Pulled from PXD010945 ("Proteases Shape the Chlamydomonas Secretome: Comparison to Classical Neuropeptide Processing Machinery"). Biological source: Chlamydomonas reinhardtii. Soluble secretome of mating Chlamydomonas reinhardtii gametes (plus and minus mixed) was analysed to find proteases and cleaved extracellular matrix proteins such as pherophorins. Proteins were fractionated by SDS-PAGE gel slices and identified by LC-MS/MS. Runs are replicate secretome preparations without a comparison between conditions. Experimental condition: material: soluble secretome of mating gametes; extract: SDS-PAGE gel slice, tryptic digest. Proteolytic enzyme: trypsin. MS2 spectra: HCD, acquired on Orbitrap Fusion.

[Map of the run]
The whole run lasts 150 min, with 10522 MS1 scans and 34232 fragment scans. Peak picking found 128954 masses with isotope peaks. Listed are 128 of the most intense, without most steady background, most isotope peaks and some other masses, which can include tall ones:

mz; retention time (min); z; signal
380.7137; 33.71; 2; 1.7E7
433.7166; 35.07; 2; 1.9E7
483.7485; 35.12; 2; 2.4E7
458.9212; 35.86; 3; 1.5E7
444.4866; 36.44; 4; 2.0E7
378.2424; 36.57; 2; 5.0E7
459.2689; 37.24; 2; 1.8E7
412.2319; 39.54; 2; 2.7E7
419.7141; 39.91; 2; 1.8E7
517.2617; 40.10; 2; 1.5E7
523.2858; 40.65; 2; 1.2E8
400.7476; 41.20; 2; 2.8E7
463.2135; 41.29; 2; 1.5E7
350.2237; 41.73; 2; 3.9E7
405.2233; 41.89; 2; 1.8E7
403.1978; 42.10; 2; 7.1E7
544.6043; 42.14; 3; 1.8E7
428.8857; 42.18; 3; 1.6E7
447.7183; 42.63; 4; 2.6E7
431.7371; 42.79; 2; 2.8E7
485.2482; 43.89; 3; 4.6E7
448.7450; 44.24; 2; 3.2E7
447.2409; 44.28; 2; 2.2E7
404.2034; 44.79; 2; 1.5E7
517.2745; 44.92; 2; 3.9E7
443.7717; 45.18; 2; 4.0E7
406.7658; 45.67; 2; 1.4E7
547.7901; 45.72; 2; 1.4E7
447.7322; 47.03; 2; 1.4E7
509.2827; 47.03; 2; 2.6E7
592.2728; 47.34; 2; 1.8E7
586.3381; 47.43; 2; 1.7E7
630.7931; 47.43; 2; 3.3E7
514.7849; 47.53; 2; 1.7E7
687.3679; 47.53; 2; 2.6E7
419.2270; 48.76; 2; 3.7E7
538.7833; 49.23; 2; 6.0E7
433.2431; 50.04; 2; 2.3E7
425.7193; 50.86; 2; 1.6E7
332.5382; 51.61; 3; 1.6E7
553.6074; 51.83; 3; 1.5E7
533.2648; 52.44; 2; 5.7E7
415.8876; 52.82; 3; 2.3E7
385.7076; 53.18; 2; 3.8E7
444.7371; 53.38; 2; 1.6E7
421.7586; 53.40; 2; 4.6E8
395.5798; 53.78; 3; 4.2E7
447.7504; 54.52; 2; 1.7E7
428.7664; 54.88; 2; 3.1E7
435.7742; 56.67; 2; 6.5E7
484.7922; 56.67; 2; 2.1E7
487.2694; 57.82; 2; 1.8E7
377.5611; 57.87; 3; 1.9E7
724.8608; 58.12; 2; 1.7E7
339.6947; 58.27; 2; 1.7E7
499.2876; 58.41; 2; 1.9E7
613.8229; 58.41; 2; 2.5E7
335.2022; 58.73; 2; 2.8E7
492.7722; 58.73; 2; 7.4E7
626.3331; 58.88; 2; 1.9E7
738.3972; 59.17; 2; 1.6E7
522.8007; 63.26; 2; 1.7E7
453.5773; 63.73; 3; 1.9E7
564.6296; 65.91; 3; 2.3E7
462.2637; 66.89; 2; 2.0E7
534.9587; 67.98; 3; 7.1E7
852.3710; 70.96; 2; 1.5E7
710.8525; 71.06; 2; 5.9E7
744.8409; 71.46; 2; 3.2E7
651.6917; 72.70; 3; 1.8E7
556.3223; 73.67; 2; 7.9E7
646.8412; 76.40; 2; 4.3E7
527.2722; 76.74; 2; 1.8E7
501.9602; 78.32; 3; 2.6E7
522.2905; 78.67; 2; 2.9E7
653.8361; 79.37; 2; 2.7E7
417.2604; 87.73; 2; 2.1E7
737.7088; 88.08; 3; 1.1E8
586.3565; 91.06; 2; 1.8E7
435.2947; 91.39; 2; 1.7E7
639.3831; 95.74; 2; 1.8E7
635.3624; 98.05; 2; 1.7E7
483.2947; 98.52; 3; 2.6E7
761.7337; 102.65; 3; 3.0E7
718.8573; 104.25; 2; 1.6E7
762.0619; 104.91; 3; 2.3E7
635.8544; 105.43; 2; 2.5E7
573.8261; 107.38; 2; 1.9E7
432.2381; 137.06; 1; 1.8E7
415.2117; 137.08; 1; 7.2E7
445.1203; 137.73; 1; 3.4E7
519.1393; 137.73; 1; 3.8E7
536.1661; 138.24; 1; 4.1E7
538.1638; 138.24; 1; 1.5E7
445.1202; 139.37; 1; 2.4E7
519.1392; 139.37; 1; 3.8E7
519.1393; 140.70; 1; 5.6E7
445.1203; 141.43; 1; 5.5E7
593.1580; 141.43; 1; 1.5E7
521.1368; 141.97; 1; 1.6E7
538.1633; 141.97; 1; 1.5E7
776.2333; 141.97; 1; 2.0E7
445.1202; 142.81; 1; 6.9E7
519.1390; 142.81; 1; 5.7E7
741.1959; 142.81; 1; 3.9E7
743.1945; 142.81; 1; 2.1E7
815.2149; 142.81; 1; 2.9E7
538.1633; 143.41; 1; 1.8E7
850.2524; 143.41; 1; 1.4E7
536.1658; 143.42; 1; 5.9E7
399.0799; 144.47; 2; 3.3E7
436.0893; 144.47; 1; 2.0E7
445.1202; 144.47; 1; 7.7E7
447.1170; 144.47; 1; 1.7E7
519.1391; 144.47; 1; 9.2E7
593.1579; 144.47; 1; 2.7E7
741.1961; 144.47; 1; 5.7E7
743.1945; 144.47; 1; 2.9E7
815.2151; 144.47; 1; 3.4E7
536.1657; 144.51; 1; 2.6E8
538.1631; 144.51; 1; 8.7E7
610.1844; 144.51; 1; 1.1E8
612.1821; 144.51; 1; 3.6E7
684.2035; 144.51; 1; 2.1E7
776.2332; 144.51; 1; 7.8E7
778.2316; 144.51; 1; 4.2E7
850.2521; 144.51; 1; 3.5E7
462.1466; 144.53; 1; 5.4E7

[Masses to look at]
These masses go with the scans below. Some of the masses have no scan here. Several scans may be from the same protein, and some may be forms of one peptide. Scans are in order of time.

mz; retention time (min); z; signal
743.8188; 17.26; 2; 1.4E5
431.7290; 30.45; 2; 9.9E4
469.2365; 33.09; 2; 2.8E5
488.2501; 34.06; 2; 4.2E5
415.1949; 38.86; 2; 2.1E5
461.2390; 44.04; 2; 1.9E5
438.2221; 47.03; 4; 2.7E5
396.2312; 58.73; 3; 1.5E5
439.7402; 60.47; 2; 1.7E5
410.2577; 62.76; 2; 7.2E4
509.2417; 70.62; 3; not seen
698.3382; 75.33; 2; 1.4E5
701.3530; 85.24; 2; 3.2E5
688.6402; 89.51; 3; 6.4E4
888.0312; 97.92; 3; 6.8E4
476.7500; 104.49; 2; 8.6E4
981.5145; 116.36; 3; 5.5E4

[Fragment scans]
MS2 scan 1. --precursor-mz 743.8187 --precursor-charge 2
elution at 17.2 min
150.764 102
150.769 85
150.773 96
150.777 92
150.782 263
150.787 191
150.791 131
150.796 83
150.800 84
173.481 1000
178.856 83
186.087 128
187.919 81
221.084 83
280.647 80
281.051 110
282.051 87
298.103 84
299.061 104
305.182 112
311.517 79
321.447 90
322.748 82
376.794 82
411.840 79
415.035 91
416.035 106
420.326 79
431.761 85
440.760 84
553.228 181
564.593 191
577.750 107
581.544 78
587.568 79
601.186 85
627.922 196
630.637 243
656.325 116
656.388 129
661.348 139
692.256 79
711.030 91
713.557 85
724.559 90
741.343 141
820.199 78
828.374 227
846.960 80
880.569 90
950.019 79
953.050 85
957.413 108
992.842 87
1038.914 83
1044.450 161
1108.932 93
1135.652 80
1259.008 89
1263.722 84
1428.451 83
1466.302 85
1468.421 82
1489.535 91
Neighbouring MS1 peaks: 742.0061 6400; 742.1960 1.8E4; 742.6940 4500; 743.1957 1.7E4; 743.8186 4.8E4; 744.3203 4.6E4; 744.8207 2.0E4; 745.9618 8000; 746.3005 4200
What it could be:
- ANEQSESGTDYASK | 0.90
From: Serine/threonine-protein phosphatase 2A 55 kDa regulatory subunit B (CHLRE_01g055420v5, A8JCR1)
Peaks accounted for: {"b2": 186.087, "b3-17": 298.103, "y3": 305.182, "y11-18(2+)": 577.750, "y7": 741.343, "y8": 828.374, "y9": 957.413, "y10": 1044.450}

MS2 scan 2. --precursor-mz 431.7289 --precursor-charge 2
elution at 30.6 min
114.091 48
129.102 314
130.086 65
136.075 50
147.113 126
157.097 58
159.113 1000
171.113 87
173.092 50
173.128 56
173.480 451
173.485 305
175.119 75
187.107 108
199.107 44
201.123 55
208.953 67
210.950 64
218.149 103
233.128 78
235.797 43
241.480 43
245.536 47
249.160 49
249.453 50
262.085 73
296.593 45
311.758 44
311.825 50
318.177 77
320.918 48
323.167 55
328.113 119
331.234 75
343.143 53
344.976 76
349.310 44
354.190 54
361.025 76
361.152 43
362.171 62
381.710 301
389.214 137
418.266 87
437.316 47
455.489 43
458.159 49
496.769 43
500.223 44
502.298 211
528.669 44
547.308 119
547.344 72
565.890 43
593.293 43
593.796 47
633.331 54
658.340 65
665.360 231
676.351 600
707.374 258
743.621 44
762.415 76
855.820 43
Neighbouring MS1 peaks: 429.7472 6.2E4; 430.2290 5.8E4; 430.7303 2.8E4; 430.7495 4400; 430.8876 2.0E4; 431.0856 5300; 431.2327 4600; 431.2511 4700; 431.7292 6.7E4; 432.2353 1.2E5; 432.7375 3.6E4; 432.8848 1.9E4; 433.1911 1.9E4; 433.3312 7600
What it could be:
- SVEESLAK | 0.99
From: NADP-dependent oxidoreductase domain-containing protein (CHLRE_10g432900v5, A0A2K3D9Z5)
Peaks accounted for: {"y1-18": 129.102, "y1-17": 130.086, "y1": 147.113, "a2": 159.113, "b2": 187.107, "y2-17": 201.123, "y2": 218.149, "y3": 331.234, "y4": 418.266, "y5": 547.308, "y6-18": 658.340, "y6": 676.351}
Looks chimeric with: TPYLANGK, charge 2, m/z 432.24; its peaks: b2 199.107, y3 318.177, b3 362.171, y4 389.214, y5 502.298, y6 665.360, y7 762.415

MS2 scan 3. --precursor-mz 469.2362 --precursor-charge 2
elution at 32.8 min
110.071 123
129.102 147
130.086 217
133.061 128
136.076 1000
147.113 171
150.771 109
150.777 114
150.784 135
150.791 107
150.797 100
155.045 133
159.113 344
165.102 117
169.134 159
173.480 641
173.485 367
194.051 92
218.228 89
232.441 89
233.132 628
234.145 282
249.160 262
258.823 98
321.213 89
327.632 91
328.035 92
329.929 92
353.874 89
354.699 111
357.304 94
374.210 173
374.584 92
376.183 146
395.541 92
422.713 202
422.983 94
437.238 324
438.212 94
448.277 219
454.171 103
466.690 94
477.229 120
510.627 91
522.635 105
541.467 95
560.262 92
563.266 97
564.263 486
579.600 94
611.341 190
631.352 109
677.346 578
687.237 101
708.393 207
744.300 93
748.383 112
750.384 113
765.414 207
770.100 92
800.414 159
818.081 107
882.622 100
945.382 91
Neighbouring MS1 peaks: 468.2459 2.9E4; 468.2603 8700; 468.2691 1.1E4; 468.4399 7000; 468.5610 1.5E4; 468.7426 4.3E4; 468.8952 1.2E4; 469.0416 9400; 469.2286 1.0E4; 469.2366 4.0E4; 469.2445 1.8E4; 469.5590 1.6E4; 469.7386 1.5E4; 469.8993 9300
What it could be:
- M[Oxidation]LLSTNDK | 0.99
From: Serine/threonine-protein phosphatase 2A 55 kDa regulatory subunit B (CHLRE_01g055420v5, A8JCR1)
Peaks accounted for: {"y1-18": 129.102, "y1-17": 130.086, "y1": 147.113, "a2": 233.132, "b3": 374.210, "y3": 376.183, "parent-64(2+)": 437.238, "y4": 477.229, "y5": 564.263, "y6": 677.346}

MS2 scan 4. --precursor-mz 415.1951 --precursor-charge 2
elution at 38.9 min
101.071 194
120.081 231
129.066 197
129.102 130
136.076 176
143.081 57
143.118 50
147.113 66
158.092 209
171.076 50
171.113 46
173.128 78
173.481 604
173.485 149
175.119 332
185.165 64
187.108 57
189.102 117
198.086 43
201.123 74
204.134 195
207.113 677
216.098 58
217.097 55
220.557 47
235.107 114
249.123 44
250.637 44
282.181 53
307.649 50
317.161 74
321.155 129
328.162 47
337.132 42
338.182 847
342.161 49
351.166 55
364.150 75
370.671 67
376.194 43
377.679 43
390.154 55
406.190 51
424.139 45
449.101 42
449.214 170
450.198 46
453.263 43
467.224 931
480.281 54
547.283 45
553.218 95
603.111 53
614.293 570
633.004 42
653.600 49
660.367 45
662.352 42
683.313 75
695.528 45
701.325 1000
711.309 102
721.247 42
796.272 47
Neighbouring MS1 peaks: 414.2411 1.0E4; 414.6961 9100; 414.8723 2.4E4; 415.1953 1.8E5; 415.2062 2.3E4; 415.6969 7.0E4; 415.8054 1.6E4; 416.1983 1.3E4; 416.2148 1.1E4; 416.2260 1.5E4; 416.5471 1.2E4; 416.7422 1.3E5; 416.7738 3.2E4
What it could be:
- GASFEYR | 0.99
From: Serine/threonine-protein phosphatase 2A 55 kDa regulatory subunit B (CHLRE_01g055420v5, A8JCR1)
Peaks accounted for: {"a2": 101.071, "immonium F": 120.081, "b2": 129.066, "immonium Y": 136.076, "y1-17": 158.092, "y1": 175.119, "b3-18": 198.086, "internal SF-28": 207.113, "b3": 216.098, "internal SF-18": 217.097, "internal SF": 235.107, "y4(2+)": 307.649, "y2-17": 321.155, "y2": 338.182, "y5-18(2+)": 342.161, "y5(2+)": 351.166, "internal SFE": 364.150, "y6-18(2+)": 377.679, "parent-18(2+)": 406.190, "y3-18": 449.214, "y3-17": 450.198, "y3": 467.224, "y4": 614.293, "y5-18": 683.313, "y5": 701.325}

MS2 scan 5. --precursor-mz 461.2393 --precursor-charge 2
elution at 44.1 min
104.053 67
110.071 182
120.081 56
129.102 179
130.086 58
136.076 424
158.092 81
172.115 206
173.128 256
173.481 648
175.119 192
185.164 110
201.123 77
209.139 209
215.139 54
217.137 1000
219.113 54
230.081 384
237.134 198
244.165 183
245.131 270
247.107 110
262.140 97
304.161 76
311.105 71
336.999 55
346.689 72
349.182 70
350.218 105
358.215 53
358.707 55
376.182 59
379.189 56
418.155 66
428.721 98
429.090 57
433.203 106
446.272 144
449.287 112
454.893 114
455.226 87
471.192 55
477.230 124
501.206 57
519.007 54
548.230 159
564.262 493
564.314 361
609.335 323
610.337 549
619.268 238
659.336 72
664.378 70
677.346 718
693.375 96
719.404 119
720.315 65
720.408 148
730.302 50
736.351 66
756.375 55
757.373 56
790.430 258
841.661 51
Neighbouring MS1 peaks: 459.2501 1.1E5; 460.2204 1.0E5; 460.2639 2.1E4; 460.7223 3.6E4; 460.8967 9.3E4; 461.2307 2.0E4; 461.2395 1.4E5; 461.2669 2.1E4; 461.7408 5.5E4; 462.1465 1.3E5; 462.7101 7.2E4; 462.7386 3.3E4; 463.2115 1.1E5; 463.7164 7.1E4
Compared with scan 3, this peptide measures about 15.99 Da lighter. Recurring here: that scan's y3, y4, y5 and y6. Moved by the same mass: that scan's b3 to 358.215.
What it could be:
- MLLSTNDK | 0.99
From: Serine/threonine-protein phosphatase 2A 55 kDa regulatory subunit B (CHLRE_01g055420v5, A8JCR1)
Peaks accounted for: {"immonium M": 104.053, "y1-18": 129.102, "y1-17": 130.086, "a2": 217.137, "b2": 245.131, "y2": 262.140, "b3": 358.215, "y3": 376.182, "internal STND": 418.155, "y4": 477.230, "y5": 564.262, "y6-18": 659.336, "y6": 677.346, "y7": 790.430}

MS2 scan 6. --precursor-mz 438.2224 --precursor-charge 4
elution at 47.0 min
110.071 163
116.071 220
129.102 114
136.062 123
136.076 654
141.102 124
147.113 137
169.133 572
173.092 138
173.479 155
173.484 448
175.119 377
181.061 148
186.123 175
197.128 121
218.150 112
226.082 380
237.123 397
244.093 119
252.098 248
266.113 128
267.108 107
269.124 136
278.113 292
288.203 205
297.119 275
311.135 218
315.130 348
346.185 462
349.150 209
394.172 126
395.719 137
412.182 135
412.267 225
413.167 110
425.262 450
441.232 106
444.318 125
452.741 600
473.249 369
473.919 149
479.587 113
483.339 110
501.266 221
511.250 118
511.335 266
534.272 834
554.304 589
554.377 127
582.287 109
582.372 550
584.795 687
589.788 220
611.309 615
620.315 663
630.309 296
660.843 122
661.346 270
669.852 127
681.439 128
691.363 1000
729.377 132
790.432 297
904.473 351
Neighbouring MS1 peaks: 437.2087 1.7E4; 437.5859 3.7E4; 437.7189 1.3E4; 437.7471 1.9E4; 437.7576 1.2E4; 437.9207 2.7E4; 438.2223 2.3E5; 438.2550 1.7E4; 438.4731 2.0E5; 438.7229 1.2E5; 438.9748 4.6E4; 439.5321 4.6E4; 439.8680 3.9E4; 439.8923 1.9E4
What it could be:
- ENAPVATYNVHEHLR | 0.99
From: Serine/threonine-protein phosphatase 2A 55 kDa regulatory subunit B (CHLRE_01g055420v5, A8JCR1)
Peaks accounted for: {"immonium H": 110.071, "immonium Y": 136.076, "internal PV-28": 169.133, "internal AT": 173.092, "y1": 175.119, "internal PV": 197.128, "b2-18": 226.082, "b2": 244.093, "internal HE": 267.108, "internal YN": 278.113, "y2": 288.203, "b3-18": 297.119, "b3": 315.130, "y5(2+)": 346.185, "b4-18": 394.172, "y6(2+)": 395.719, "b4": 412.182, "y3": 425.262, "y7(2+)": 452.741, "b5": 511.250, "y8(2+)": 534.272, "y4": 554.304, "b6": 582.287, "y9(2+)": 584.795, "b11-18(2+)": 589.788, "y10-18(2+)": 611.309, "y10(2+)": 620.315, "y11-18(2+)": 660.843, "y11(2+)": 669.852, "y5": 691.363, "y6": 790.432, "y7": 904.473}
Looks chimeric with: RGVVVAVEGPEAK, charge 3, m/z 437.59; its peaks: y1 147.113, y2 218.150, b4 412.267, y5 501.266, b5 511.335, b6 582.372, y6 630.309, b7 681.439, y7 729.377

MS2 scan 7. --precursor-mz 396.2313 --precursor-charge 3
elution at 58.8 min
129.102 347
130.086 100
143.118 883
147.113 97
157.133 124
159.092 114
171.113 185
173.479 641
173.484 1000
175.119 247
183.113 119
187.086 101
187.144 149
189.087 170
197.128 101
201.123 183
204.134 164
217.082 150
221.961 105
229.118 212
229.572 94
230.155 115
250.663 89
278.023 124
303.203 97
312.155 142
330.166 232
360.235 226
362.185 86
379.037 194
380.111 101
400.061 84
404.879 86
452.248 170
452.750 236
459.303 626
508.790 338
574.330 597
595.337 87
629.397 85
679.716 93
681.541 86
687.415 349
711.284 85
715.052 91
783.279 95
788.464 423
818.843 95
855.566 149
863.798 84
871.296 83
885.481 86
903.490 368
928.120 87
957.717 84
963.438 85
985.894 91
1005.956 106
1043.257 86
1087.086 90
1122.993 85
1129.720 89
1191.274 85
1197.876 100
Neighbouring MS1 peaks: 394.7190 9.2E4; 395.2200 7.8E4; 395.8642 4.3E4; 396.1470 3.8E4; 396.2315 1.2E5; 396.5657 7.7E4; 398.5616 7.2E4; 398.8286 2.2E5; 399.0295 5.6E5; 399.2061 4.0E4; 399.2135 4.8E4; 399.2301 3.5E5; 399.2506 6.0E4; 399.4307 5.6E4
What it could be:
- AVIDTLDVGKR | 0.99
From: NADP-dependent oxidoreductase domain-containing protein (CHLRE_10g432900v5, A0A2K3D9Z5)
Peaks accounted for: {"a2": 143.118, "b2": 171.113, "y1": 175.119, "y4(2+)": 230.155, "internal IDT-18": 312.155, "internal IDT": 330.166, "y3": 360.235, "y8(2+)": 452.248, "y4": 459.303, "y9(2+)": 508.790, "y5": 574.330, "y6": 687.415, "y7": 788.464, "y8-18": 885.481, "y8": 903.490}

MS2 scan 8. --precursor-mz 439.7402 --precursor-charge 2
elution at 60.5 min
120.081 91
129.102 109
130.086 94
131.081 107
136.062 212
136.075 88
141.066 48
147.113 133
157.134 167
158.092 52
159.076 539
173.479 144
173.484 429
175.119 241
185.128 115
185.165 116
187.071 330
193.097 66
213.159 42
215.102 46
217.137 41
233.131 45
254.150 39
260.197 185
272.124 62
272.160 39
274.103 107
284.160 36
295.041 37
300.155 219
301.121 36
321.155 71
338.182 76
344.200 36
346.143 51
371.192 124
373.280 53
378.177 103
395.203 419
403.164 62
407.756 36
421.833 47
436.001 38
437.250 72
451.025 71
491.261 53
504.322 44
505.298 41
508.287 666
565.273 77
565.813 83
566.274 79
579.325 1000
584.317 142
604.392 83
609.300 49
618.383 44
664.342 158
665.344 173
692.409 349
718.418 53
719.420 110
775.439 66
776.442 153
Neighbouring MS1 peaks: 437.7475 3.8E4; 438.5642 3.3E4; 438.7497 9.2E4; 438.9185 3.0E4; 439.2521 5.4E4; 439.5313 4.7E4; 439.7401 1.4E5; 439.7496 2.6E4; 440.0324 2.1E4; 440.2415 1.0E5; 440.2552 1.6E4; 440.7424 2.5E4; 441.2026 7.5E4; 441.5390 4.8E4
What it could be:
- DALALGYR | 0.99
From: NADP-dependent oxidoreductase domain-containing protein (CHLRE_10g432900v5, A0A2K3D9Z5)
Peaks accounted for: {"immonium Y": 136.075, "internal AL-28": 157.134, "y1-17": 158.092, "a2": 159.076, "y1": 175.119, "internal AL": 185.128, "b2": 187.071, "a3": 272.160, "b3": 300.155, "y2-17": 321.155, "y2": 338.182, "b4": 371.192, "y3-17": 378.177, "y3": 395.203, "y4-17": 491.261, "y4": 508.287, "y5": 579.325, "y6": 692.409}
Looks chimeric with: TGDVMILK, charge 2, m/z 438.75; its peaks: y1 147.113, y2 260.197, b3 274.103, y3 373.280, y4 504.322, y6 718.418, y7 775.439

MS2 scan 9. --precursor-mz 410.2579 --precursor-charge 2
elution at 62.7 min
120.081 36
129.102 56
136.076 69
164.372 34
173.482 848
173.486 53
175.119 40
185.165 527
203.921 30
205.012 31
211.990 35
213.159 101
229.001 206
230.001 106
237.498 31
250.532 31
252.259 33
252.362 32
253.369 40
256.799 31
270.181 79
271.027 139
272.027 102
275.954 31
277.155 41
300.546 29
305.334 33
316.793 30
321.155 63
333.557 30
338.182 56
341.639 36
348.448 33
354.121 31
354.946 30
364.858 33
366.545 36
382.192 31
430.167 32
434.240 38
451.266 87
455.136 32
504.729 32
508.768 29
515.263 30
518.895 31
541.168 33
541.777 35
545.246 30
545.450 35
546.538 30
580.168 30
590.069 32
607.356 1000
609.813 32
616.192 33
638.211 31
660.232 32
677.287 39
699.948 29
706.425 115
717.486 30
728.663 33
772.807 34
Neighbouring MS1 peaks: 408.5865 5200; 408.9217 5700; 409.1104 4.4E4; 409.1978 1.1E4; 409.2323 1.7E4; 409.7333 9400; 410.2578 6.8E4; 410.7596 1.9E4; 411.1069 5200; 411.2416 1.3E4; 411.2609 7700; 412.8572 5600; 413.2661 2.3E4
What it could be:
- LVGVLYR | 0.99
From: NADP-dependent oxidoreductase domain-containing protein (CHLRE_10g432900v5, A0A2K3D9Z5)
Peaks accounted for: {"immonium Y": 136.076, "y1": 175.119, "a2": 185.165, "b2": 213.159, "b3": 270.181, "internal LY": 277.155, "y2-17": 321.155, "y2": 338.182, "y3-17": 434.240, "y3": 451.266, "y5": 607.356, "y6": 706.425}

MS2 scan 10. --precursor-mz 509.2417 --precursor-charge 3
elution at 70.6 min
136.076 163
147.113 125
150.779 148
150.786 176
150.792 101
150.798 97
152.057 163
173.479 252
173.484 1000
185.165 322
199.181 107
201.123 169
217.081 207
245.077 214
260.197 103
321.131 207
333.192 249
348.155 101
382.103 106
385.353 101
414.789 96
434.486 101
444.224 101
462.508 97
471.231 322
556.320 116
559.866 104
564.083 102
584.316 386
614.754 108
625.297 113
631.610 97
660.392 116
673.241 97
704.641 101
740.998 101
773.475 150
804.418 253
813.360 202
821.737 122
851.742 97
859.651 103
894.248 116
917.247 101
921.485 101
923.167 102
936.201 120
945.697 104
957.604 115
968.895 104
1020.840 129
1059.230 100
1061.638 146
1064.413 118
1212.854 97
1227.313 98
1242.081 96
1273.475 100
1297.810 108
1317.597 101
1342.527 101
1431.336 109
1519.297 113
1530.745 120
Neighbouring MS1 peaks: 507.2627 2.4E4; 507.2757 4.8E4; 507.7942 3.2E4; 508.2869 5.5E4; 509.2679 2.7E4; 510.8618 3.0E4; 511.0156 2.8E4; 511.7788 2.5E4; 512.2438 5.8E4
What it could be:
- ARENLEGMYEWK | 0.99
From: NADP-dependent oxidoreductase domain-containing protein (CHLRE_10g432900v5, A0A2K3D9Z5)
Peaks accounted for: {"immonium Y": 136.076, "y1": 147.113, "y2": 333.192, "y3-18": 444.224, "b4": 471.231, "a5": 556.320, "b5": 584.316, "y4": 625.297, "y6": 813.360}

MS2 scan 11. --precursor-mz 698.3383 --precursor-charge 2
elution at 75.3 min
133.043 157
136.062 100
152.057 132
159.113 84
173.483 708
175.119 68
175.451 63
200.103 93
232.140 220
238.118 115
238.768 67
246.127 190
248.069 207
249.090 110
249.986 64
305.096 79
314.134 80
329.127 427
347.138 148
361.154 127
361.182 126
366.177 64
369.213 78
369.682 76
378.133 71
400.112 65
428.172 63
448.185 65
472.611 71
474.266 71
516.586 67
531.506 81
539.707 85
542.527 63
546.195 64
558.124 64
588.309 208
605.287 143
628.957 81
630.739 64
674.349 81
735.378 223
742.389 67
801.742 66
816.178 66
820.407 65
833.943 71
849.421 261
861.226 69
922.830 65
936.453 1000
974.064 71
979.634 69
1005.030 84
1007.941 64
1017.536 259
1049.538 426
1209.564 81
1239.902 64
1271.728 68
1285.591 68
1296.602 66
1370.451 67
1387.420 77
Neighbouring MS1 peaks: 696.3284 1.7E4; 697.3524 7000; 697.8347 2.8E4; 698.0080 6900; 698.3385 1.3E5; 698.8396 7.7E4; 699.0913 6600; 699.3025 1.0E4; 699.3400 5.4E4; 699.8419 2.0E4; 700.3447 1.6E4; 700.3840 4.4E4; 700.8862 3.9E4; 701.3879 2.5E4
What it could be:
- VSC[Carbamidomethyl]LSNFNLEGR | 0.99
From: Serine/threonine-protein phosphatase 2A 55 kDa regulatory subunit B (CHLRE_01g055420v5, A8JCR1)
Peaks accounted for: {"immonium C(cam)": 133.043, "a2": 159.113, "y1": 175.119, "y2": 232.140, "internal SC[Carbamidomethyl]": 248.069, "b3-18": 329.127, "b3": 347.138, "internal SC[Carbamidomethyl]L": 361.154, "y3": 361.182, "internal SC[Carbamidomethyl]LS": 448.185, "y4": 474.266, "y5": 588.309, "y10(2+)": 605.287, "y6": 735.378, "y7": 849.421, "y8": 936.453, "y9": 1049.538, "y10": 1209.564, "y11": 1296.602}

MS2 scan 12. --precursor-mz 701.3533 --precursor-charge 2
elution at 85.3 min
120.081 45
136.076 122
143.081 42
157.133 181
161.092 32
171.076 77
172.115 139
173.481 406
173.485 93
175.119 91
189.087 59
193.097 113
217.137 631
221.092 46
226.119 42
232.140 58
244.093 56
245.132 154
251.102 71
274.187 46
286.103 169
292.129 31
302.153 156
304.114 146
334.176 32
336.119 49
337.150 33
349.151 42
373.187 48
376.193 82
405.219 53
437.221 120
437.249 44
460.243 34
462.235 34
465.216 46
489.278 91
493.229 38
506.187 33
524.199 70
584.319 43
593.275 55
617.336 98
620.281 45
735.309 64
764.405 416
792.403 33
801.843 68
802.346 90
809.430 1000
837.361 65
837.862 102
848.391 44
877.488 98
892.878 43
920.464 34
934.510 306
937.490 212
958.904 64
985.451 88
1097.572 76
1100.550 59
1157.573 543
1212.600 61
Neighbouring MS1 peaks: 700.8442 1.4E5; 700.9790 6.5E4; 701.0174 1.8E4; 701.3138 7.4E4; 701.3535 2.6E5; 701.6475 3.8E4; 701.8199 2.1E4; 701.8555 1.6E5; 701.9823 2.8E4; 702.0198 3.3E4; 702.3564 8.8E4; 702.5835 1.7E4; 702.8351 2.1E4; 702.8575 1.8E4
What it could be: no peptide assigned

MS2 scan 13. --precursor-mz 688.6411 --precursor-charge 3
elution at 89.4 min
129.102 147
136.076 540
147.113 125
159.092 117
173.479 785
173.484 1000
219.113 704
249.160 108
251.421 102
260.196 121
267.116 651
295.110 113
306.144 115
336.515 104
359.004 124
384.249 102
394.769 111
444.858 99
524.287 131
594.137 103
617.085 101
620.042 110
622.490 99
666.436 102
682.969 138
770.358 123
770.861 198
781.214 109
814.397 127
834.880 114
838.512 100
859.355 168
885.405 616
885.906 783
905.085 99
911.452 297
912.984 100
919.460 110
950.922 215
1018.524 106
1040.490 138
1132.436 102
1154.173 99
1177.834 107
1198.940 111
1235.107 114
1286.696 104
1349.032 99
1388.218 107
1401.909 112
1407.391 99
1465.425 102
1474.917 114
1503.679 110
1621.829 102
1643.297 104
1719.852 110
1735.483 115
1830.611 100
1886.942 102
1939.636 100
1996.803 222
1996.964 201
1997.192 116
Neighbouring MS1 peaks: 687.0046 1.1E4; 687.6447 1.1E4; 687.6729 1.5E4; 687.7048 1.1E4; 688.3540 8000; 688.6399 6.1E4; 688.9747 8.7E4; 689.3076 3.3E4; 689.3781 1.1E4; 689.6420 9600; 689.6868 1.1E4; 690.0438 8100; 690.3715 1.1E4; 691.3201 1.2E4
What it could be:
- YMTEFQSHEPEFDYLK | 0.99
From: Serine/threonine-protein phosphatase 2A 55 kDa regulatory subunit B (CHLRE_01g055420v5, A8JCR1)
Peaks accounted for: {"y1-18": 129.102, "immonium Y": 136.076, "y1": 147.113, "y2": 260.196, "a2": 267.116, "b2": 295.110, "parent-17(3+)": 682.969, "y12(2+)": 770.358, "y12(2+) isotope": 770.861, "y6": 814.397, "y13(2+)": 834.880, "y14(2+)": 885.405, "y14(2+) isotope": 885.906, "y7": 911.452, "y15(2+)": 950.922, "y8": 1040.490}

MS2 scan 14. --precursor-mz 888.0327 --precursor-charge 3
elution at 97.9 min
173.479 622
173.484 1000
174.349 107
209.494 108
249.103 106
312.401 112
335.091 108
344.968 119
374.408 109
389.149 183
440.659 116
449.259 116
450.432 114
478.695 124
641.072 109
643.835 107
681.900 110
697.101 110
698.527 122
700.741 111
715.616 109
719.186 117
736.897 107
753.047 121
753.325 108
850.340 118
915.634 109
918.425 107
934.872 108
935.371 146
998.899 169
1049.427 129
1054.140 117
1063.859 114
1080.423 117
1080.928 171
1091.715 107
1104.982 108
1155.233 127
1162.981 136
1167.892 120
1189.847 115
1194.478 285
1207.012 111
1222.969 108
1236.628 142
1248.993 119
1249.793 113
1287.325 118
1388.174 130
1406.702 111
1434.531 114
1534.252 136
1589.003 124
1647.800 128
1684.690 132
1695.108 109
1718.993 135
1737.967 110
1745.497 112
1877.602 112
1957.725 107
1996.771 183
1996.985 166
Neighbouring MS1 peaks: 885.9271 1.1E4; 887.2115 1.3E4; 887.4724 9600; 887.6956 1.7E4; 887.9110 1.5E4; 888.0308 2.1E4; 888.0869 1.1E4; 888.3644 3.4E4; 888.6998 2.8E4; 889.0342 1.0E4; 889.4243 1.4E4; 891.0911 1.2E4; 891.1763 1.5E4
What it could be:
- LC[Carbamidomethyl]DLYENDSIFDKFDC[Carbamidomethyl]C[Carbamidomethyl]M[Oxidation]SGR via the M+1 peak | 0.45
- none of these | 0.55
From: Serine/threonine-protein phosphatase 2A 55 kDa regulatory subunit B (CHLRE_01g055420v5, A8JCR1), if the peptide is right
Peaks accounted for: {"b3": 389.149, "y16(2+)": 998.899, "y17(2+)": 1080.423, "y17(2+) isotope": 1080.928, "y19(2+)": 1194.478, "y16": 1996.771}

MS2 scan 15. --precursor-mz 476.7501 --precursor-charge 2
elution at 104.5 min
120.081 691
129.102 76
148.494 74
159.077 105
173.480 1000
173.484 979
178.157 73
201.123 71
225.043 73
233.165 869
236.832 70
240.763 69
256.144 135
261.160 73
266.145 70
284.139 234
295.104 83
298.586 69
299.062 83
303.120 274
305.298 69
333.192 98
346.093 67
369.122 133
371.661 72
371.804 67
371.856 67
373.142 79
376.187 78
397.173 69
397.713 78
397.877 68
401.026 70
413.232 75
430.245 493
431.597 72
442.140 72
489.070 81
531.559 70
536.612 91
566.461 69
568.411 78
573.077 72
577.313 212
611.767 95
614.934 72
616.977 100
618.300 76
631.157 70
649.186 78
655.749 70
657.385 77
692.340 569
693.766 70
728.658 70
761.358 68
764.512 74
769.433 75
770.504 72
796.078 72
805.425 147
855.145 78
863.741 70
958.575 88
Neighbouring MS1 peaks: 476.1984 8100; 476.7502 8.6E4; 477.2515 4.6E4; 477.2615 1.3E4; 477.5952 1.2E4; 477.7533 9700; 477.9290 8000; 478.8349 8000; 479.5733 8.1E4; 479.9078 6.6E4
What it could be:
- FIDFPWK | 0.99
From: NADP-dependent oxidoreductase domain-containing protein (CHLRE_10g432900v5, A0A2K3D9Z5)
Peaks accounted for: {"immonium F": 120.081, "y1-18": 129.102, "a2": 233.165, "b2": 261.160, "y2": 333.192, "b3": 376.187, "y3": 430.245, "y4": 577.313, "y5": 692.340, "y6": 805.425}

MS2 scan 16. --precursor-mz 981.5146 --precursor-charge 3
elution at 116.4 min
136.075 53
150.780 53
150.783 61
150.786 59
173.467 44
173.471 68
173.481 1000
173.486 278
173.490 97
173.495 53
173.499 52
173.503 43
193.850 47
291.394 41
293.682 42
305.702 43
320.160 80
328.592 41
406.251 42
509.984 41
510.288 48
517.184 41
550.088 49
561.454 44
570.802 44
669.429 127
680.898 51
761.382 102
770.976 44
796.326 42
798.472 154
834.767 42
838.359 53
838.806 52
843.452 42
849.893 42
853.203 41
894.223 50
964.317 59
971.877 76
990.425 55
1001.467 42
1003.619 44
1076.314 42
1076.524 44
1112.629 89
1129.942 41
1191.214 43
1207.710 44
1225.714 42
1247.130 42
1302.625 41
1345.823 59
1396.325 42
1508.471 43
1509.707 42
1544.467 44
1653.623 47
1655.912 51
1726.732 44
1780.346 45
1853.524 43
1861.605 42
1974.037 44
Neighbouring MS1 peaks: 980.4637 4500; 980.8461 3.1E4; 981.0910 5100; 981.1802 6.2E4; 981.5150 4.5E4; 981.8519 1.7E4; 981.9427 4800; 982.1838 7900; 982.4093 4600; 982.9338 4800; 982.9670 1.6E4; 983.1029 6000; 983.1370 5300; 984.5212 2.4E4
What it could be: not identified
Several fragments fit a peptide of similar m/z: VGYLAQEPELNDGETVLSNIEPALAAVK, charge 3, m/z 980.85; its peaks: b3 320.160, y7 669.429, b7 761.382, y8 798.472, y11 1112.629, y12 1225.714

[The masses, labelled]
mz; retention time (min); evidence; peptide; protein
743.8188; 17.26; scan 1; ANEQSESGTDYASK; Serine/threonine-protein phosphatase 2A 55 kDa regulatory subunit B (A8JCR1)
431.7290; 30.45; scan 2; SVEESLAK; NADP-dependent oxidoreductase domain-containing protein (A0A2K3D9Z5)
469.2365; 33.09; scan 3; M[Oxidation]LLSTNDK; Serine/threonine-protein phosphatase 2A 55 kDa regulatory subunit B (A8JCR1)
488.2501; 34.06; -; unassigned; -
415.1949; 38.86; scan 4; GASFEYR; Serine/threonine-protein phosphatase 2A 55 kDa regulatory subunit B (A8JCR1)
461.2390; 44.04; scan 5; MLLSTNDK; Serine/threonine-protein phosphatase 2A 55 kDa regulatory subunit B (A8JCR1)
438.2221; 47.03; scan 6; ENAPVATYNVHEHLR; Serine/threonine-protein phosphatase 2A 55 kDa regulatory subunit B (A8JCR1)
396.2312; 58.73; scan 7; AVIDTLDVGKR; NADP-dependent oxidoreductase domain-containing protein (A0A2K3D9Z5)
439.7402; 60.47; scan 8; DALALGYR; NADP-dependent oxidoreductase domain-containing protein (A0A2K3D9Z5)
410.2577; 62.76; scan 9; LVGVLYR; NADP-dependent oxidoreductase domain-containing protein (A0A2K3D9Z5)
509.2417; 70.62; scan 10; ARENLEGMYEWK; NADP-dependent oxidoreductase domain-containing protein (A0A2K3D9Z5)
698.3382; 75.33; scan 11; VSC[Carbamidomethyl]LSNFNLEGR; Serine/threonine-protein phosphatase 2A 55 kDa regulatory subunit B (A8JCR1)
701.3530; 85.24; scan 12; unassigned; -
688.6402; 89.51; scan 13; YMTEFQSHEPEFDYLK; Serine/threonine-protein phosphatase 2A 55 kDa regulatory subunit B (A8JCR1)
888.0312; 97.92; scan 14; LC[Carbamidomethyl]DLYENDSIFDKFDC[Carbamidomethyl]C[Carbamidomethyl]M[Oxidation]SGR via the M+1 peak (only a guess); Serine/threonine-protein phosphatase 2A 55 kDa regulatory subunit B (A8JCR1), if the peptide is right
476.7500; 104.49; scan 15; FIDFPWK; NADP-dependent oxidoreductase domain-containing protein (A0A2K3D9Z5)
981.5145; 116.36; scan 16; unassigned; -

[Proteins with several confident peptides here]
- Scans 1, 3, 4, 5, 6, 11 and 13: 6 peptides of Serine/threonine-protein phosphatase 2A 55 kDa regulatory subunit B (CHLRE_01g055420v5, A8JCR1). These scans cover residues 77-99, 121-128, 140-151, 342-356 and 439-452 of its 478 residues. Scan 14 may belong here too.
- Scans 2, 7, 8, 9, 10 and 15: 6 peptides of NADP-dependent oxidoreductase domain-containing protein (CHLRE_10g432900v5, A0A2K3D9Z5). These scans cover residues 134-141, 190-197, 287-293, 357-368 and 375-392 of its 411 residues.